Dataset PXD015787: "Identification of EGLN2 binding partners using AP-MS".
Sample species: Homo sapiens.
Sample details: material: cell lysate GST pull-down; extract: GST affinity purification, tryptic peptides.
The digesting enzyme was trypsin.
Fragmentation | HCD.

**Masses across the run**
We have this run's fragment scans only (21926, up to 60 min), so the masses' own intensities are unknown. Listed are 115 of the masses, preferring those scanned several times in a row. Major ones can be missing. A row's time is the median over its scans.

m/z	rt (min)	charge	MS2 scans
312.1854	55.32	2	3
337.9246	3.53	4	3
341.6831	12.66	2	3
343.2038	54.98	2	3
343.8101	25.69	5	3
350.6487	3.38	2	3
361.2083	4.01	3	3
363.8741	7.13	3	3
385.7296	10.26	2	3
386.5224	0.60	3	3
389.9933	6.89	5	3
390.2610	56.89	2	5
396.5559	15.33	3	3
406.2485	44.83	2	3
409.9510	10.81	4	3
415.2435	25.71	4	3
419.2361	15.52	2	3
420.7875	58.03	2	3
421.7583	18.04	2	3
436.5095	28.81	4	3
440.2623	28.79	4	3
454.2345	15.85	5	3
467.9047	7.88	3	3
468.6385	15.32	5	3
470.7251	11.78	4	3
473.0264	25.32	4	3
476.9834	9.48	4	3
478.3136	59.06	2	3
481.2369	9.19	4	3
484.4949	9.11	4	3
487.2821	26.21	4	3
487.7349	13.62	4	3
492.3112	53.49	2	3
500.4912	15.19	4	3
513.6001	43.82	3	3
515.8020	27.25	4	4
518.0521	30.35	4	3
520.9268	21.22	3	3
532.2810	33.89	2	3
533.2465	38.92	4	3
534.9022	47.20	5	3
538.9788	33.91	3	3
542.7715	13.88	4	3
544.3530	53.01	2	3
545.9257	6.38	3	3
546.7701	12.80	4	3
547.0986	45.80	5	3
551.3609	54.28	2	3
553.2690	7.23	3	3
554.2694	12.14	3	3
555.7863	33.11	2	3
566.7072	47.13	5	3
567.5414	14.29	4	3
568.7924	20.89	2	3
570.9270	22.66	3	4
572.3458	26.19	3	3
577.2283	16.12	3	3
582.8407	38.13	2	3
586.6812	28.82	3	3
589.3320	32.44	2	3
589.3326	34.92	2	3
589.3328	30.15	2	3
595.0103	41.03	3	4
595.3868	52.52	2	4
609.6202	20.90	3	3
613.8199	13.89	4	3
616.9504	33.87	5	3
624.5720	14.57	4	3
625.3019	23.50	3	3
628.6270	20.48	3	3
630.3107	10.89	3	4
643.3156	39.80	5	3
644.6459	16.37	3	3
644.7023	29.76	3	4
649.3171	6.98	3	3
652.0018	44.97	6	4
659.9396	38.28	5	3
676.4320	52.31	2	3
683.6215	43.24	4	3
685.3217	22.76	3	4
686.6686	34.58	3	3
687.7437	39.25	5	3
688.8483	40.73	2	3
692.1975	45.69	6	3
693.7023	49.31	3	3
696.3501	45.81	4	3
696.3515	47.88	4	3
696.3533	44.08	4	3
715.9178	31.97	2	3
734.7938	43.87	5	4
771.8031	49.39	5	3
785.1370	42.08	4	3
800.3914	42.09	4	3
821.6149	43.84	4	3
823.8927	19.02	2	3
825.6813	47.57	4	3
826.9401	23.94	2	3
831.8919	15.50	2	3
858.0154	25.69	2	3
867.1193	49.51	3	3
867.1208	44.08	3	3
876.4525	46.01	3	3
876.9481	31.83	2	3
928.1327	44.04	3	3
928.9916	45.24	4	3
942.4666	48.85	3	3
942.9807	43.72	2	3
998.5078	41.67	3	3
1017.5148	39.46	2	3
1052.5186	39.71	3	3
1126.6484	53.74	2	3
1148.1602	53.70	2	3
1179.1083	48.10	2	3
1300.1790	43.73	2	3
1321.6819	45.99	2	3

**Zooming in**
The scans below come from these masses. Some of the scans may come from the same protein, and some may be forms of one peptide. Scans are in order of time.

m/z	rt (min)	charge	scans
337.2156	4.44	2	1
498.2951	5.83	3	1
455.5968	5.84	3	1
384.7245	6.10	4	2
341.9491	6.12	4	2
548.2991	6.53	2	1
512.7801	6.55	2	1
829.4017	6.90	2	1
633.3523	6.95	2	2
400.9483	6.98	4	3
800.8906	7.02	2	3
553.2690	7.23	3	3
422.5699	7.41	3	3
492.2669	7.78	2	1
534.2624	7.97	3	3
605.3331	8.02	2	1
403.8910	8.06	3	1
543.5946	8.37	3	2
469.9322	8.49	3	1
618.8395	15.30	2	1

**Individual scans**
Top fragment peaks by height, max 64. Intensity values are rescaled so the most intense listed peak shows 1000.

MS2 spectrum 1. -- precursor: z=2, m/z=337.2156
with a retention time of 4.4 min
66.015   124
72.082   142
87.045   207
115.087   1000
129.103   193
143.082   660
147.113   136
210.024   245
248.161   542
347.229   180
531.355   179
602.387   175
ID: AAALVTK [confident]
Protein: Prolyl hydroxylase EGLN2 (EGLN2, Q96KS0)
Fragment matches: 72.082 = imm V, 115.087 = a2, 129.103 = y1-H2O, 143.082 = b2, 147.113 = y1, 248.161 = y2, 347.229 = y3, 531.355 = y5, 602.387 = y6

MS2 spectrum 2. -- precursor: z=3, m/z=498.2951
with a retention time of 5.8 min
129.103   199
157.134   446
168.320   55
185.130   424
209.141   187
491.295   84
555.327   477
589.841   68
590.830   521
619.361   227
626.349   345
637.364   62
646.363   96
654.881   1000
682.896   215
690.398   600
ID: LAAQGARPEAPKRK [probable]
Protein: Prolyl hydroxylase EGLN2 (EGLN2, Q96KS0)
Fragment matches: 129.103 = y1-H2O, 157.134 = a2, 185.130 = b2, 491.295 = y8 2+, 555.327 = y10 2+, 619.361 = y11 2+, 646.363 = y12-NH3 2+, 654.881 = y12 2+, 690.398 = y13 2+

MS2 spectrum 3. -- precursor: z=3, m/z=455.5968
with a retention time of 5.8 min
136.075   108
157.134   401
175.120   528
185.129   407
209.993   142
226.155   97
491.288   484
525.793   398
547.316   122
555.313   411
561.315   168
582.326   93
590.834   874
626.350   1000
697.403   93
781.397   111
Compared with scan 2, the neutral mass is about 128.09 Da lighter. The peaks in common include scan 2's b2. Moved by the same mass, divided by the ion's charge: scan 2's y10 2+ to 491.288 (y9 2+ here), y11 2+ to 555.313 (y10 2+ here), y12 2+ to 590.834 (y11 2+ here), y13 2+ to 626.350 (y12 2+ here).
ID: LAAQGARPEAPKR [confident]
Protein: Prolyl hydroxylase EGLN2 (EGLN2, Q96KS0)
Fragment matches: 157.134 = a2, 175.120 = y1, 185.129 = b2, 226.155 = internal PK, 491.288 = y9 2+, 555.313 = y10 2+, 590.834 = y11 2+, 626.350 = y12 2+, 697.403 = y6

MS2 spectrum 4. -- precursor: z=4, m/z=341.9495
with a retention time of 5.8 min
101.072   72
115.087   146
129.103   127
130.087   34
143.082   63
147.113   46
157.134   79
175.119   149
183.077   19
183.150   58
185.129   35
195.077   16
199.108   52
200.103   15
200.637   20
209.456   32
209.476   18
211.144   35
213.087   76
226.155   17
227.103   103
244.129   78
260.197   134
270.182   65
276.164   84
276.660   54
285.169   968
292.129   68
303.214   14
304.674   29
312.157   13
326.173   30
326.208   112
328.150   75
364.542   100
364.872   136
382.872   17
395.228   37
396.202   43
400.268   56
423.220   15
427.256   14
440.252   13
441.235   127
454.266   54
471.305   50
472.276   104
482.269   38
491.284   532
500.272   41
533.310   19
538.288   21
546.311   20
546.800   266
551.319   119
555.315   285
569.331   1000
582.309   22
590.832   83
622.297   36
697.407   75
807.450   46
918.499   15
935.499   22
The same neutral mass as scan 3, at another charge and at about the same time. Shared peaks include that scan's b2, y1, y6, y9 2+, y10 2+ and y11 2+.
ID: LAAQGARPEAPKR [confident]
Protein: Prolyl hydroxylase EGLN2 (EGLN2, Q96KS0)
Fragment matches: 101.072 = imm Q, 115.087 = internal AA-CO, 143.082 = internal AA, 157.134 = a2, 175.119 = y1, 185.129 = b2, 199.108 = internal PE-CO, 200.103 = internal AQ, 200.637 = y3 2+, 226.155 = internal PK, 227.103 = internal PE, 285.169 = y7 3+, 303.214 = y2, 400.268 = y3, 427.256 = y7 2+, 471.305 = y4, 491.284 = y9 2+, 546.311 = y10-H2O 2+, 546.800 = y10-NH3 2+, 555.315 = y10 2+, 590.832 = y11 2+, 697.407 = y6

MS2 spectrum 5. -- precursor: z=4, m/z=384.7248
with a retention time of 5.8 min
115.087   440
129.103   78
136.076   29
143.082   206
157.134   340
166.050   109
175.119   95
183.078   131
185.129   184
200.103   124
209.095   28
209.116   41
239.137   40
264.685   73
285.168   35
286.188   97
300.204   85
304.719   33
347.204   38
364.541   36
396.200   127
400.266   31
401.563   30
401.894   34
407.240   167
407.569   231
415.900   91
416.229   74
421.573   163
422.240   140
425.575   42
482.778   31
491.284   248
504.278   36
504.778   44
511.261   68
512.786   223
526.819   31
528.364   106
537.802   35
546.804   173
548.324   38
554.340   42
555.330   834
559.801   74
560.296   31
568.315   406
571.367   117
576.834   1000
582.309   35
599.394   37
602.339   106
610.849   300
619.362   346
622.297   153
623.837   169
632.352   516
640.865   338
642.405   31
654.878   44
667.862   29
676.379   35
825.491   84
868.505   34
ID: not identified

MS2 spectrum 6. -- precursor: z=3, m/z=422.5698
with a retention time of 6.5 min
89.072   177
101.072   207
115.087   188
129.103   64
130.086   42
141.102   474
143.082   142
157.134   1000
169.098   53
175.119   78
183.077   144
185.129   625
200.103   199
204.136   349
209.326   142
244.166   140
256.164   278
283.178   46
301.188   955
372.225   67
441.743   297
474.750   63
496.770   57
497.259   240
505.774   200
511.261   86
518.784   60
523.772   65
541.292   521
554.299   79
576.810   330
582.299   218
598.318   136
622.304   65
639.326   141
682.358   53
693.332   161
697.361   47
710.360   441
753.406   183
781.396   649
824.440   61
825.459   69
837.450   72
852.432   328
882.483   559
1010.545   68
ID: no confident match

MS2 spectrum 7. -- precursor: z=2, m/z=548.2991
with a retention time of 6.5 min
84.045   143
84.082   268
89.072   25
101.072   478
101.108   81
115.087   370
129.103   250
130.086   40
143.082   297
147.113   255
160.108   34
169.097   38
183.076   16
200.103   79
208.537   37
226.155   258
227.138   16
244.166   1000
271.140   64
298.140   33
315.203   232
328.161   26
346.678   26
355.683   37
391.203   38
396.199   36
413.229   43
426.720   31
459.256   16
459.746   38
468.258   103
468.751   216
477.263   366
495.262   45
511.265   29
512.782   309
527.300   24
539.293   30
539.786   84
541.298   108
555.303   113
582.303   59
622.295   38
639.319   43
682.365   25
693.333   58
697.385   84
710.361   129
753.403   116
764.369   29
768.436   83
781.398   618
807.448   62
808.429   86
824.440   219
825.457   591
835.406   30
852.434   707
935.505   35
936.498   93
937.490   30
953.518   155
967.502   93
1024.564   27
ID: AAQGARPEAPK [confident]
Protein: Prolyl hydroxylase EGLN2 (EGLN2, Q96KS0)
Fragment matches: 84.045 = imm E-H2O, 84.082 = imm K-NH3, 101.072 = imm Q, 101.108 = imm K, 115.087 = a2, 129.103 = y1-H2O, 130.086 = y1-NH3, 143.082 = b2, 147.113 = y1, 169.097 = internal AP, 200.103 = internal AQ, 226.155 = y2-H2O, 227.138 = y2-NH3, 244.166 = y2, 271.140 = b3, 298.140 = internal PEA, 315.203 = y3, 328.161 = b4, 391.203 = b8 2+, 413.229 = y8 2+, 426.720 = b9 2+, 468.258 = y9-H2O 2+, 468.751 = y9-NH3 2+, 477.263 = y9 2+, 512.782 = y10 2+, 539.293 = parent-H2O 2+, 539.786 = parent-NH3 2+, 541.298 = y5, 555.303 = b6, 753.403 = a8, 764.369 = b8-NH3, 768.436 = y7, 781.398 = b8, 807.448 = y8-H2O, 808.429 = y8-NH3, 824.440 = a9, 825.457 = y8, 835.406 = b9-NH3, 852.434 = b9, 935.505 = y9-H2O, 936.498 = y9-NH3, 953.518 = y9, 1024.564 = y10

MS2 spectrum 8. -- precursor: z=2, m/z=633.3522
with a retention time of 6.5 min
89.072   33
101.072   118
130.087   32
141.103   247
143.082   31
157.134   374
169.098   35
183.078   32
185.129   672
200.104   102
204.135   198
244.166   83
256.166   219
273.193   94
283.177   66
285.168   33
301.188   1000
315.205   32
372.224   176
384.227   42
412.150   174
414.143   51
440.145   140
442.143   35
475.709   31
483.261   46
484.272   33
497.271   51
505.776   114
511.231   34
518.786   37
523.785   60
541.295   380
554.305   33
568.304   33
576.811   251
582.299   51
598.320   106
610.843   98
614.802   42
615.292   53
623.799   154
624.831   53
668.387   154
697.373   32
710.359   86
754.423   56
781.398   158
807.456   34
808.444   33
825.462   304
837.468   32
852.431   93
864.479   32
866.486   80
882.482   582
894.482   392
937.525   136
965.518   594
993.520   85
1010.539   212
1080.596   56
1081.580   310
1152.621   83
ID: none found

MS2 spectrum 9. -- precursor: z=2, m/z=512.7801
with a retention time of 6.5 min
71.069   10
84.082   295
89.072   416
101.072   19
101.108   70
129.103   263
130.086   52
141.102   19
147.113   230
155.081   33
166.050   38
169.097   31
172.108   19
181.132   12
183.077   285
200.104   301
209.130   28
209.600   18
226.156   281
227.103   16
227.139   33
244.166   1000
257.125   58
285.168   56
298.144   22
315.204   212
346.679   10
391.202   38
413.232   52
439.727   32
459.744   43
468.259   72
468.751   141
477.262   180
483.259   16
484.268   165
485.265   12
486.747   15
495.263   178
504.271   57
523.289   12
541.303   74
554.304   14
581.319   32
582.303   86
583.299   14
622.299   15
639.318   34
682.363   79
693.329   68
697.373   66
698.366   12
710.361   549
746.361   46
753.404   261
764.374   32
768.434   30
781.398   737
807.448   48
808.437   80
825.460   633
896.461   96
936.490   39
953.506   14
Compared with scan 7, the neutral mass is about 71.04 Da lighter. Recurring here: scan 7's y1, y2, y3, y5, y7, y8, y8 2+ and y9 2+. Moved by the same mass: scan 7's b3 to 200.104 (b2 here), b4 to 257.125 (b3 here), b6 to 484.268 (b5 here), b8 to 710.361 (b7 here), b9 to 781.398 (b8 here).
ID: AQGARPEAPK [confident]
Protein: Prolyl hydroxylase EGLN2 (EGLN2, Q96KS0)
Fragment matches: 84.082 = imm K-NH3, 101.072 = imm Q, 101.108 = imm K, 129.103 = y1-H2O, 130.086 = y1-NH3, 141.102 = internal AP-CO, 147.113 = y1, 169.097 = internal AP, 172.108 = a2, 183.077 = b2-NH3, 200.104 = b2, 226.156 = y2-H2O, 227.103 = internal PE, 227.139 = y2-NH3, 244.166 = y2, 257.125 = b3, 285.168 = internal GAR, 315.204 = y3, 346.679 = b7-H2O 2+, 391.202 = b8 2+, 413.232 = y8 2+, 439.727 = b9 2+, 468.259 = y9-H2O 2+, 468.751 = y9-NH3 2+, 477.262 = y9 2+, 484.268 = b5, 504.271 = parent-NH3 2+, 523.289 = y5-H2O, 541.303 = y5, 581.319 = b6, 682.363 = a7, 693.329 = b7-NH3, 710.361 = b7, 753.404 = a8, 764.374 = b8-NH3, 768.434 = y7, 781.398 = b8, 807.448 = y8-H2O, 808.437 = y8-NH3, 825.460 = y8, 936.490 = y9-NH3

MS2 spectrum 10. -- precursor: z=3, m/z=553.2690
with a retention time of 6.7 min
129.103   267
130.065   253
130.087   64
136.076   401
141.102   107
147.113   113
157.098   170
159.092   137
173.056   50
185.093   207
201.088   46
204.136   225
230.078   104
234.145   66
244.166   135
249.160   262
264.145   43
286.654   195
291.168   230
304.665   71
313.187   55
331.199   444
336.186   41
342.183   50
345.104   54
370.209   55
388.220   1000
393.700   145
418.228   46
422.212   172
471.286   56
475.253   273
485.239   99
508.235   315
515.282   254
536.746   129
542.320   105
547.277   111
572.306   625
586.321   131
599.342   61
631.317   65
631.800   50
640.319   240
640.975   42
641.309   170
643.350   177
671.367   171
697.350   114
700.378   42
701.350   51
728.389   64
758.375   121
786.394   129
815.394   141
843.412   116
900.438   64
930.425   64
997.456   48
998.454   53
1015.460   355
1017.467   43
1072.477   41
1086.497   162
ID: no reliable match

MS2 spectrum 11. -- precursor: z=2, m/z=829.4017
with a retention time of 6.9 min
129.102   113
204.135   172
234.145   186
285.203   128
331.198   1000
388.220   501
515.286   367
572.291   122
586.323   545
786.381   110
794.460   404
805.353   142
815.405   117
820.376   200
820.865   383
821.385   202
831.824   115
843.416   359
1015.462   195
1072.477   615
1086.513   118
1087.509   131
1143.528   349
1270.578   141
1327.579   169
ID: RKWAED[Carbamidomethyl]GGDAPSPSK [unlikely]; or RKWAE[Carbamidomethyl]DGGDAPSPSK [unlikely]; or RK[Carbamidomethyl]WAEDGGDAPSPSK [unlikely]; or [Carbamidomethyl]-RKWAEDGGDAPSPSK [unlikely]
The fragments leave the site open.
Protein: Prolyl hydroxylase EGLN2 (EGLN2, Q96KS0), if the peptide is right
Fragment matches for the first candidate: 129.102 = y1-H2O, 234.145 = y2, 285.203 = b2, 331.198 = y3, 515.286 = y5, 586.323 = y6, 815.405 = y9, 843.416 = b6, 1072.477 = b9, 1143.528 = b10, 1327.579 = b12

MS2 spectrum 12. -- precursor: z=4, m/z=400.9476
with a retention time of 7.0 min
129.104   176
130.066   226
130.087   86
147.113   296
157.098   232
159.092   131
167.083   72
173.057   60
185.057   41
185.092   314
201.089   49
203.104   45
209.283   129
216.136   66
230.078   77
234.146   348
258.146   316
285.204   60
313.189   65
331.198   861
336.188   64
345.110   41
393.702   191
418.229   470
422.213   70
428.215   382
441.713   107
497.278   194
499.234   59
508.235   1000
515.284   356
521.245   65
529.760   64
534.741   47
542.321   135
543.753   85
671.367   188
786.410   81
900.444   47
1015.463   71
ID: RKWAEDGGDAPSPSK [confident]
Protein: Prolyl hydroxylase EGLN2 (EGLN2, Q96KS0)
Fragment matches: 129.104 = y1-H2O, 130.087 = y1-NH3, 147.113 = y1, 157.098 = y3-H2O 2+, 159.092 = imm W, 167.083 = internal PS-H2O, 173.057 = internal DG, 185.092 = internal PS, 201.089 = internal AE, 216.136 = y2-H2O, 230.078 = internal DGG, 234.146 = y2, 258.146 = y5 2+, 285.204 = b2, 313.189 = y3-H2O, 331.198 = y3, 336.188 = b5 2+, 393.702 = b6 2+, 418.229 = y4, 422.213 = b7 2+, 441.713 = b8-H2O 2+, 497.278 = y5-H2O, 499.234 = b9-H2O 2+, 508.235 = b9 2+, 515.284 = y5, 534.741 = b10-H2O 2+, 542.321 = b4, 543.753 = b10 2+, 671.367 = b5, 900.444 = b8, 1015.463 = b9

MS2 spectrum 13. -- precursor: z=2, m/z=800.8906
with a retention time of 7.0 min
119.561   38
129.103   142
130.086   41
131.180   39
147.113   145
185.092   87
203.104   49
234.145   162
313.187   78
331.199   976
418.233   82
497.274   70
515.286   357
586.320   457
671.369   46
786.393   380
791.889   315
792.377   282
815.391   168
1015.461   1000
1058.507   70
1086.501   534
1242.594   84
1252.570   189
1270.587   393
The same neutral mass as scan 12, at another charge and at about the same time. The peaks in common include that scan's b5, b9, y1, y2, y3, y4 and y5.
ID: RKWAEDGGDAPSPSK [confident]
Protein: Prolyl hydroxylase EGLN2 (EGLN2, Q96KS0)
Fragment matches: 129.103 = y1-H2O, 130.086 = y1-NH3, 147.113 = y1, 185.092 = internal PS, 234.145 = y2, 313.187 = y3-H2O, 331.199 = y3, 418.233 = y4, 497.274 = y5-H2O, 515.286 = y5, 586.320 = y6, 671.369 = b5, 786.393 = b6, 791.889 = parent-H2O 2+, 792.377 = parent-NH3 2+, 815.391 = y9, 1015.461 = b9, 1058.507 = a10, 1086.501 = b10, 1242.594 = a12, 1252.570 = b12-H2O, 1270.587 = b12

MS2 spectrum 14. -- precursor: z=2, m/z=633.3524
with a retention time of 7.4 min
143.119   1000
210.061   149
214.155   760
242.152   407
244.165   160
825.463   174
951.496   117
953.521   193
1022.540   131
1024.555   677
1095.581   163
Against scan 7, this peptide measures about 170.11 Da heavier. The peaks in common include that scan's y2, y8, y9 and y10. Shifted by that mass: that scan's b8 to 951.496 (b9 here), b9 to 1022.540 (b10 here).
ID: [Carbamidomethyl]-LAAQGARPEAPK [likely]
Protein: Prolyl hydroxylase EGLN2 (EGLN2, Q96KS0), if the peptide is right
Fragment matches: 143.119 = a1, 214.155 = a2, 242.152 = b2, 244.165 = y2, 825.463 = y8, 951.496 = b9, 953.521 = y9, 1022.540 = b10, 1024.555 = y10, 1095.581 = y11

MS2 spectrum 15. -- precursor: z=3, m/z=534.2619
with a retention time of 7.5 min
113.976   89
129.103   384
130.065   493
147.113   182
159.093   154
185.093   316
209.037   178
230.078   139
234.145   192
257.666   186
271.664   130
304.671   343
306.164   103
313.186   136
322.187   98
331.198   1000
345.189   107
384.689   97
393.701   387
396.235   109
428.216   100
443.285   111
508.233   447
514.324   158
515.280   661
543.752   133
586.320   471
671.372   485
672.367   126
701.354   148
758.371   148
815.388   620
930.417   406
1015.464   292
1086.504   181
Same neutral mass as scan 12, in a different charge state and at about the same time. The peaks in common include scan 12's b6 2+, b9, b9 2+, b10 2+, y1, y2, y3 and y5.
ID: RKWAEDGGDAPSPSK [confident]
Protein: Prolyl hydroxylase EGLN2 (EGLN2, Q96KS0)
Fragment matches: 129.103 = y1-H2O, 147.113 = y1, 159.093 = imm W, 185.093 = internal PS, 230.078 = internal DGG, 234.145 = y2, 271.664 = b4 2+, 313.186 = y3-H2O, 331.198 = y3, 384.689 = b6-H2O 2+, 393.701 = b6 2+, 443.285 = a3, 508.233 = b9 2+, 515.280 = y5, 543.752 = b10 2+, 586.320 = y6, 671.372 = b5, 701.354 = y7, 758.371 = y8, 815.388 = y9, 930.417 = y10, 1015.464 = b9, 1086.504 = b10

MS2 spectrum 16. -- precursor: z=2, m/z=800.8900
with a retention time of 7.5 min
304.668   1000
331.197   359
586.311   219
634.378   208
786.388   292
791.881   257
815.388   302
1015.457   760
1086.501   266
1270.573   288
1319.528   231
The same precursor as scan 13. Shared peaks include that scan's b6, b9, b10, b12, y3 and y9.
ID: RKWAEDGGDAPSPSK [probable]
Protein: Prolyl hydroxylase EGLN2 (EGLN2, Q96KS0)
Fragment matches: 331.197 = y3, 786.388 = b6, 791.881 = parent-H2O 2+, 815.388 = y9, 1015.457 = b9, 1086.501 = b10, 1270.573 = b12

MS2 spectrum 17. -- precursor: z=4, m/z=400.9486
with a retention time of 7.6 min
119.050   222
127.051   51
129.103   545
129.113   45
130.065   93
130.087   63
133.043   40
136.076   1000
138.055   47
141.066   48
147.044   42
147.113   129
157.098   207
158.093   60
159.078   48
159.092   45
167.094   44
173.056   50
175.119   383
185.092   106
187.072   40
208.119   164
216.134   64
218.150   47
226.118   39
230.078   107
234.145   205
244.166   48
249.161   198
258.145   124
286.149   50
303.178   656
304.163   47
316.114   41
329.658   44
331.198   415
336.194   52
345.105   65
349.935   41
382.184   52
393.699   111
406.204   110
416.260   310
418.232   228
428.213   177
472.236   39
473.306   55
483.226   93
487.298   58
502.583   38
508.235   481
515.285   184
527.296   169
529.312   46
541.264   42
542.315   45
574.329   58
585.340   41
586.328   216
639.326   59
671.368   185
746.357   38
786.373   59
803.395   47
The same neutral mass as scan 13, at another charge. The peaks in common include that scan's b5, y1, y2, y3, y4, y5 and y6.
ID: RKWAEDGGDAPSPSK [confident]
Protein: Prolyl hydroxylase EGLN2 (EGLN2, Q96KS0)
Fragment matches: 129.103 = y1-H2O, 129.113 = a1, 130.087 = y1-NH3, 147.113 = y1, 157.098 = y3-H2O 2+, 159.092 = imm W, 216.134 = y2-H2O, 230.078 = internal DGG, 234.145 = y2, 258.145 = y5 2+, 316.114 = internal AED, 331.198 = y3, 345.105 = internal DGGD, 393.699 = b6 2+, 418.232 = y4, 508.235 = b9 2+, 515.285 = y5, 542.315 = b4, 586.328 = y6, 671.368 = b5

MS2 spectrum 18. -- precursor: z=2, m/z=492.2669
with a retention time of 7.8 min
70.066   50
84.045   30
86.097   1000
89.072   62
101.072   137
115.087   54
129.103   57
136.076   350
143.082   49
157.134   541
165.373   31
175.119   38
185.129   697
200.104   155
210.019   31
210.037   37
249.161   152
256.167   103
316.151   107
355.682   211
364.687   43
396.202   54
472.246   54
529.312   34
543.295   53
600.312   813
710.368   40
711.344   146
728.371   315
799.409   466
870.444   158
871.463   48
Compared with scan 3, the neutral mass is about 381.25 Da lighter. Recurring here: that scan's b2. Moved by the same mass, divided by the ion's charge: scan 3's y6 to 316.151 (y3 here), y10 2+ to 364.687 (y7 2+ here).
ID: LAAQGARPEA [confident]
Protein: Prolyl hydroxylase EGLN2 (EGLN2, Q96KS0)
Fragment matches: 70.066 = imm P, 84.045 = imm E-H2O, 86.097 = imm L/I, 101.072 = imm Q, 115.087 = internal AA-CO, 143.082 = internal AA, 157.134 = a2, 185.129 = b2, 200.104 = internal AQ, 256.167 = b3, 316.151 = y3, 355.682 = y7-H2O 2+, 364.687 = y7 2+, 543.295 = y5, 600.312 = y6, 711.344 = y7-NH3, 728.371 = y7, 799.409 = y8, 870.444 = y9

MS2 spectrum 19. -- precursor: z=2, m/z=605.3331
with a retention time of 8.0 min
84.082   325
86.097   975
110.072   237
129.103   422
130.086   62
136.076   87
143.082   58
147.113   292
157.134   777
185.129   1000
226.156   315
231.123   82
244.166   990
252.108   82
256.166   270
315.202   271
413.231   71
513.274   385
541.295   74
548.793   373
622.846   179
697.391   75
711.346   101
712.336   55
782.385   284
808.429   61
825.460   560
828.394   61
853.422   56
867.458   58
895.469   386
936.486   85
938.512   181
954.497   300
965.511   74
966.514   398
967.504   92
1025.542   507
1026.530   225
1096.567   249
Against scan 7, this peptide measures about 114.07 Da heavier. Recurring here: that scan's y1, y2, y3, y5, y8 and y8 2+. Shifted by that mass: scan 7's b8 to 895.469 (b9 here), b9 to 966.514 (b10 here).
ID: LAAQ[Deamidated]GARPEAPK [confident]
Protein: Prolyl hydroxylase EGLN2 (EGLN2, Q96KS0)
Fragment matches: 84.082 = imm K-NH3, 86.097 = imm L/I, 129.103 = y1-H2O, 130.086 = y1-NH3, 143.082 = internal AA, 147.113 = y1, 157.134 = a2, 185.129 = b2, 226.156 = y2-H2O, 244.166 = y2, 256.166 = b3, 315.202 = y3, 413.231 = y8 2+, 513.274 = b6, 541.295 = y5, 548.793 = y11 2+, 697.391 = y6, 808.429 = y8-NH3, 825.460 = y8, 895.469 = b9, 936.486 = y9-H2O, 938.512 = a10, 954.497 = y9, 966.514 = b10, 1025.542 = y10, 1096.567 = y11

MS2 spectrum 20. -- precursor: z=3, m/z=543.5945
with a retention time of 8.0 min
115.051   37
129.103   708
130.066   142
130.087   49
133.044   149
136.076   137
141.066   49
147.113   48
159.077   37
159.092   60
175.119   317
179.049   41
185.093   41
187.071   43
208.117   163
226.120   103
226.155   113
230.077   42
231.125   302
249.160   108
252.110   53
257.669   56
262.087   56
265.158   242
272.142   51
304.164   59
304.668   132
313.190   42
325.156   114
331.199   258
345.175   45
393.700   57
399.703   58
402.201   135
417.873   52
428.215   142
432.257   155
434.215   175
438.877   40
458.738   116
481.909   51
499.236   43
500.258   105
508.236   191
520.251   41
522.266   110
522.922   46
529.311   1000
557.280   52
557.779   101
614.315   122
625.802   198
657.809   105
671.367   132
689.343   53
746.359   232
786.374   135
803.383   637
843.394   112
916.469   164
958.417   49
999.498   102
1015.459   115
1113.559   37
ID: RKWAEDGGDAPS[Formyl]PSK [possible]
Protein: Prolyl hydroxylase EGLN2 (EGLN2, Q96KS0), if the peptide is right
Fragment matches: 129.103 = y1-H2O, 130.087 = y1-NH3, 147.113 = y1, 159.092 = imm W, 272.142 = y5 2+, 313.190 = y3-H2O, 331.199 = y3, 393.700 = b6 2+, 428.215 = y4-H2O, 499.236 = b9-H2O 2+, 508.236 = b9 2+, 614.315 = y6, 671.367 = b5, 843.394 = y9, 958.417 = y10, 1015.459 = b9

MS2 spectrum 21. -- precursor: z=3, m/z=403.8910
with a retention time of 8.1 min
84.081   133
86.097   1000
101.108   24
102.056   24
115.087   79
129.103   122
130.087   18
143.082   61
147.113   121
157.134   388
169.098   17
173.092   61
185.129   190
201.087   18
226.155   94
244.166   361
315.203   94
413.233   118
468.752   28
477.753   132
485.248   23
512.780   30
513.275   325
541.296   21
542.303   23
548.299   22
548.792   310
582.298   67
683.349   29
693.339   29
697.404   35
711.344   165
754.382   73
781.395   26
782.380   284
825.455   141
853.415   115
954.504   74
Same neutral mass as scan 19, at another charge and at about the same time. Shared peaks include that scan's y2, y3, y5, y6, y8, y8 2+, y9 and y11 2+.
ID: LAAQ[Deamidated]GARPEAPK [confident]
Protein: Prolyl hydroxylase EGLN2 (EGLN2, Q96KS0)
Fragment matches: 84.081 = imm K-NH3, 86.097 = imm L/I, 101.108 = imm K, 102.056 = imm E, 115.087 = internal AA-CO, 129.103 = y1-H2O, 130.087 = y1-NH3, 143.082 = internal AA, 147.113 = y1, 157.134 = a2, 169.098 = internal AP, 173.092 = internal AQ[Deamidated]-CO, 185.129 = b2, 201.087 = internal AQ[Deamidated], 226.155 = y2-H2O, 244.166 = y2, 315.203 = y3, 413.233 = y8 2+, 468.752 = y9-H2O 2+, 477.753 = y9 2+, 513.275 = b6, 541.296 = y5, 548.792 = y11 2+, 697.404 = y6, 825.455 = y8, 954.504 = y9

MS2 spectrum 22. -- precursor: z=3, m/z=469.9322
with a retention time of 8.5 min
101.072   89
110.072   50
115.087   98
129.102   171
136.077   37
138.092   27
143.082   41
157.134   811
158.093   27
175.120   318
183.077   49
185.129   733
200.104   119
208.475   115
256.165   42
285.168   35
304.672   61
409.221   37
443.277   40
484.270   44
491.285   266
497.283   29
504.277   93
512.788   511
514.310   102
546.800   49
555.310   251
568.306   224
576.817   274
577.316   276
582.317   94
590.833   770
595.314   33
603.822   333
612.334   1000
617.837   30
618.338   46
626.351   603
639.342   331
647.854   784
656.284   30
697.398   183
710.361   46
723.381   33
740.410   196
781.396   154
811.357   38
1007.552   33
Against scan 4, this peptide measures about 43.01 Da heavier. Shared peaks include that scan's b2 and y1. Shifted by that mass, divided by the ion's charge: scan 4's y3 to 443.277, y4 to 514.310, y6 to 740.410, y9 2+ to 512.788, y10 2+ to 576.817.
ID: LAAQGARPEAPK[Carbamyl]R [probable]
Protein: Prolyl hydroxylase EGLN2 (EGLN2, Q96KS0)
Fragment matches: 101.072 = imm Q, 115.087 = internal AA-CO, 143.082 = internal AA, 157.134 = a2, 158.093 = y1-NH3, 175.120 = y1, 185.129 = b2, 200.104 = internal AQ, 256.165 = b3, 285.168 = internal GAR, 443.277 = y3, 484.270 = y8 2+, 497.283 = y4-NH3, 504.277 = y9-NH3 2+, 512.788 = y9 2+, 514.310 = y4, 568.306 = y10-NH3 2+, 576.817 = y10 2+, 577.316 = y10 2+ isotope, 603.822 = y11-NH3 2+, 612.334 = y11 2+, 639.342 = y12-NH3 2+, 647.854 = y12 2+, 723.381 = y6-NH3, 740.410 = y6, 1007.552 = y9-NH3

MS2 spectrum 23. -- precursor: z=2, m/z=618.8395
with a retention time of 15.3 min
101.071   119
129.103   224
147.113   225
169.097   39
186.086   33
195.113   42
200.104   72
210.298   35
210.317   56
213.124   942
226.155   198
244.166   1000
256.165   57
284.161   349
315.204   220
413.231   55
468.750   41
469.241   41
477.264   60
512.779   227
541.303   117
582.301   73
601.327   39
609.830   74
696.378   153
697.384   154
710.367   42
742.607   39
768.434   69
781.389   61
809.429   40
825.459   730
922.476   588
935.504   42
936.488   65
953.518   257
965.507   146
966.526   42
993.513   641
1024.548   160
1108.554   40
Against scan 19, this peptide measures about 27.01 Da heavier. Recurring here: scan 19's y1, y2, y3, y5, y8 and y8 2+. Shifted by that mass: scan 19's b9 to 922.476, b10 to 993.513.
ID: [Formyl]-LAAQGARPEAPK [probable]
Protein: Prolyl hydroxylase EGLN2 (EGLN2, Q96KS0)
Fragment matches: 101.071 = imm Q, 129.103 = y1-H2O, 147.113 = y1, 169.097 = internal AP, 186.086 = internal QG, 195.113 = b2-H2O, 200.104 = internal AQ, 213.124 = b2, 226.155 = y2-H2O, 244.166 = y2, 256.165 = a3, 284.161 = b3, 315.204 = y3, 413.231 = y8 2+, 468.750 = y9-NH3 2+, 469.241 = b5, 477.264 = y9 2+, 512.779 = y10 2+, 541.303 = y5, 609.830 = parent-H2O 2+, 696.378 = b7, 768.434 = y7, 825.459 = y8, 922.476 = b9, 935.504 = y9-H2O, 936.488 = y9-NH3, 953.518 = y9, 993.513 = b10, 1024.548 = y10

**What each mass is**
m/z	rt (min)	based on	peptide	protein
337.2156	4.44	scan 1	AAALVTK	EGLN2
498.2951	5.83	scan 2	LAAQGARPEAPKRK	EGLN2
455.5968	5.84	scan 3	LAAQGARPEAPKR	EGLN2
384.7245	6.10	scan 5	not assigned	-
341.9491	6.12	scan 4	LAAQGARPEAPKR	EGLN2
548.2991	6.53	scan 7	AAQGARPEAPK	EGLN2
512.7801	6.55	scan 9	AQGARPEAPK	EGLN2
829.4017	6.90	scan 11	RKWAED[Carbamidomethyl]GGDAPSPSK (only a guess)	EGLN2, if the peptide is right
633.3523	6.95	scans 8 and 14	[Carbamidomethyl]-LAAQGARPEAPK (uncertain)	EGLN2, if the peptide is right
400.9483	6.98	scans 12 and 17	RKWAEDGGDAPSPSK	EGLN2
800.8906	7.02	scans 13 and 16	RKWAEDGGDAPSPSK	EGLN2
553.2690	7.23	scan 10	not assigned	-
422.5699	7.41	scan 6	not assigned	-
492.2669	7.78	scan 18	LAAQGARPEA	EGLN2
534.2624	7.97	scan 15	RKWAEDGGDAPSPSK	EGLN2
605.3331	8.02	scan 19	LAAQ[Deamidated]GARPEAPK	EGLN2
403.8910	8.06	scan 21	LAAQ[Deamidated]GARPEAPK	EGLN2
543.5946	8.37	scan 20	RKWAEDGGDAPS[Formyl]PSK (only a guess)	EGLN2, if the peptide is right
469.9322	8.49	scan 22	LAAQGARPEAPK[Carbamyl]R	EGLN2
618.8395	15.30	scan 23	[Formyl]-LAAQGARPEAPK	EGLN2

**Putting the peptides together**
- Scans 1, 2, 3, 4, 7, 9, 12, 13, 15, 16, 17, 18, 19, 21, 22 and 23: 8 peptides of Prolyl hydroxylase EGLN2 (EGLN2, Q96KS0). These scans cover residues 96-102 and 107-133 of its 407 residues. Scans 11, 14 and 20 may belong here too.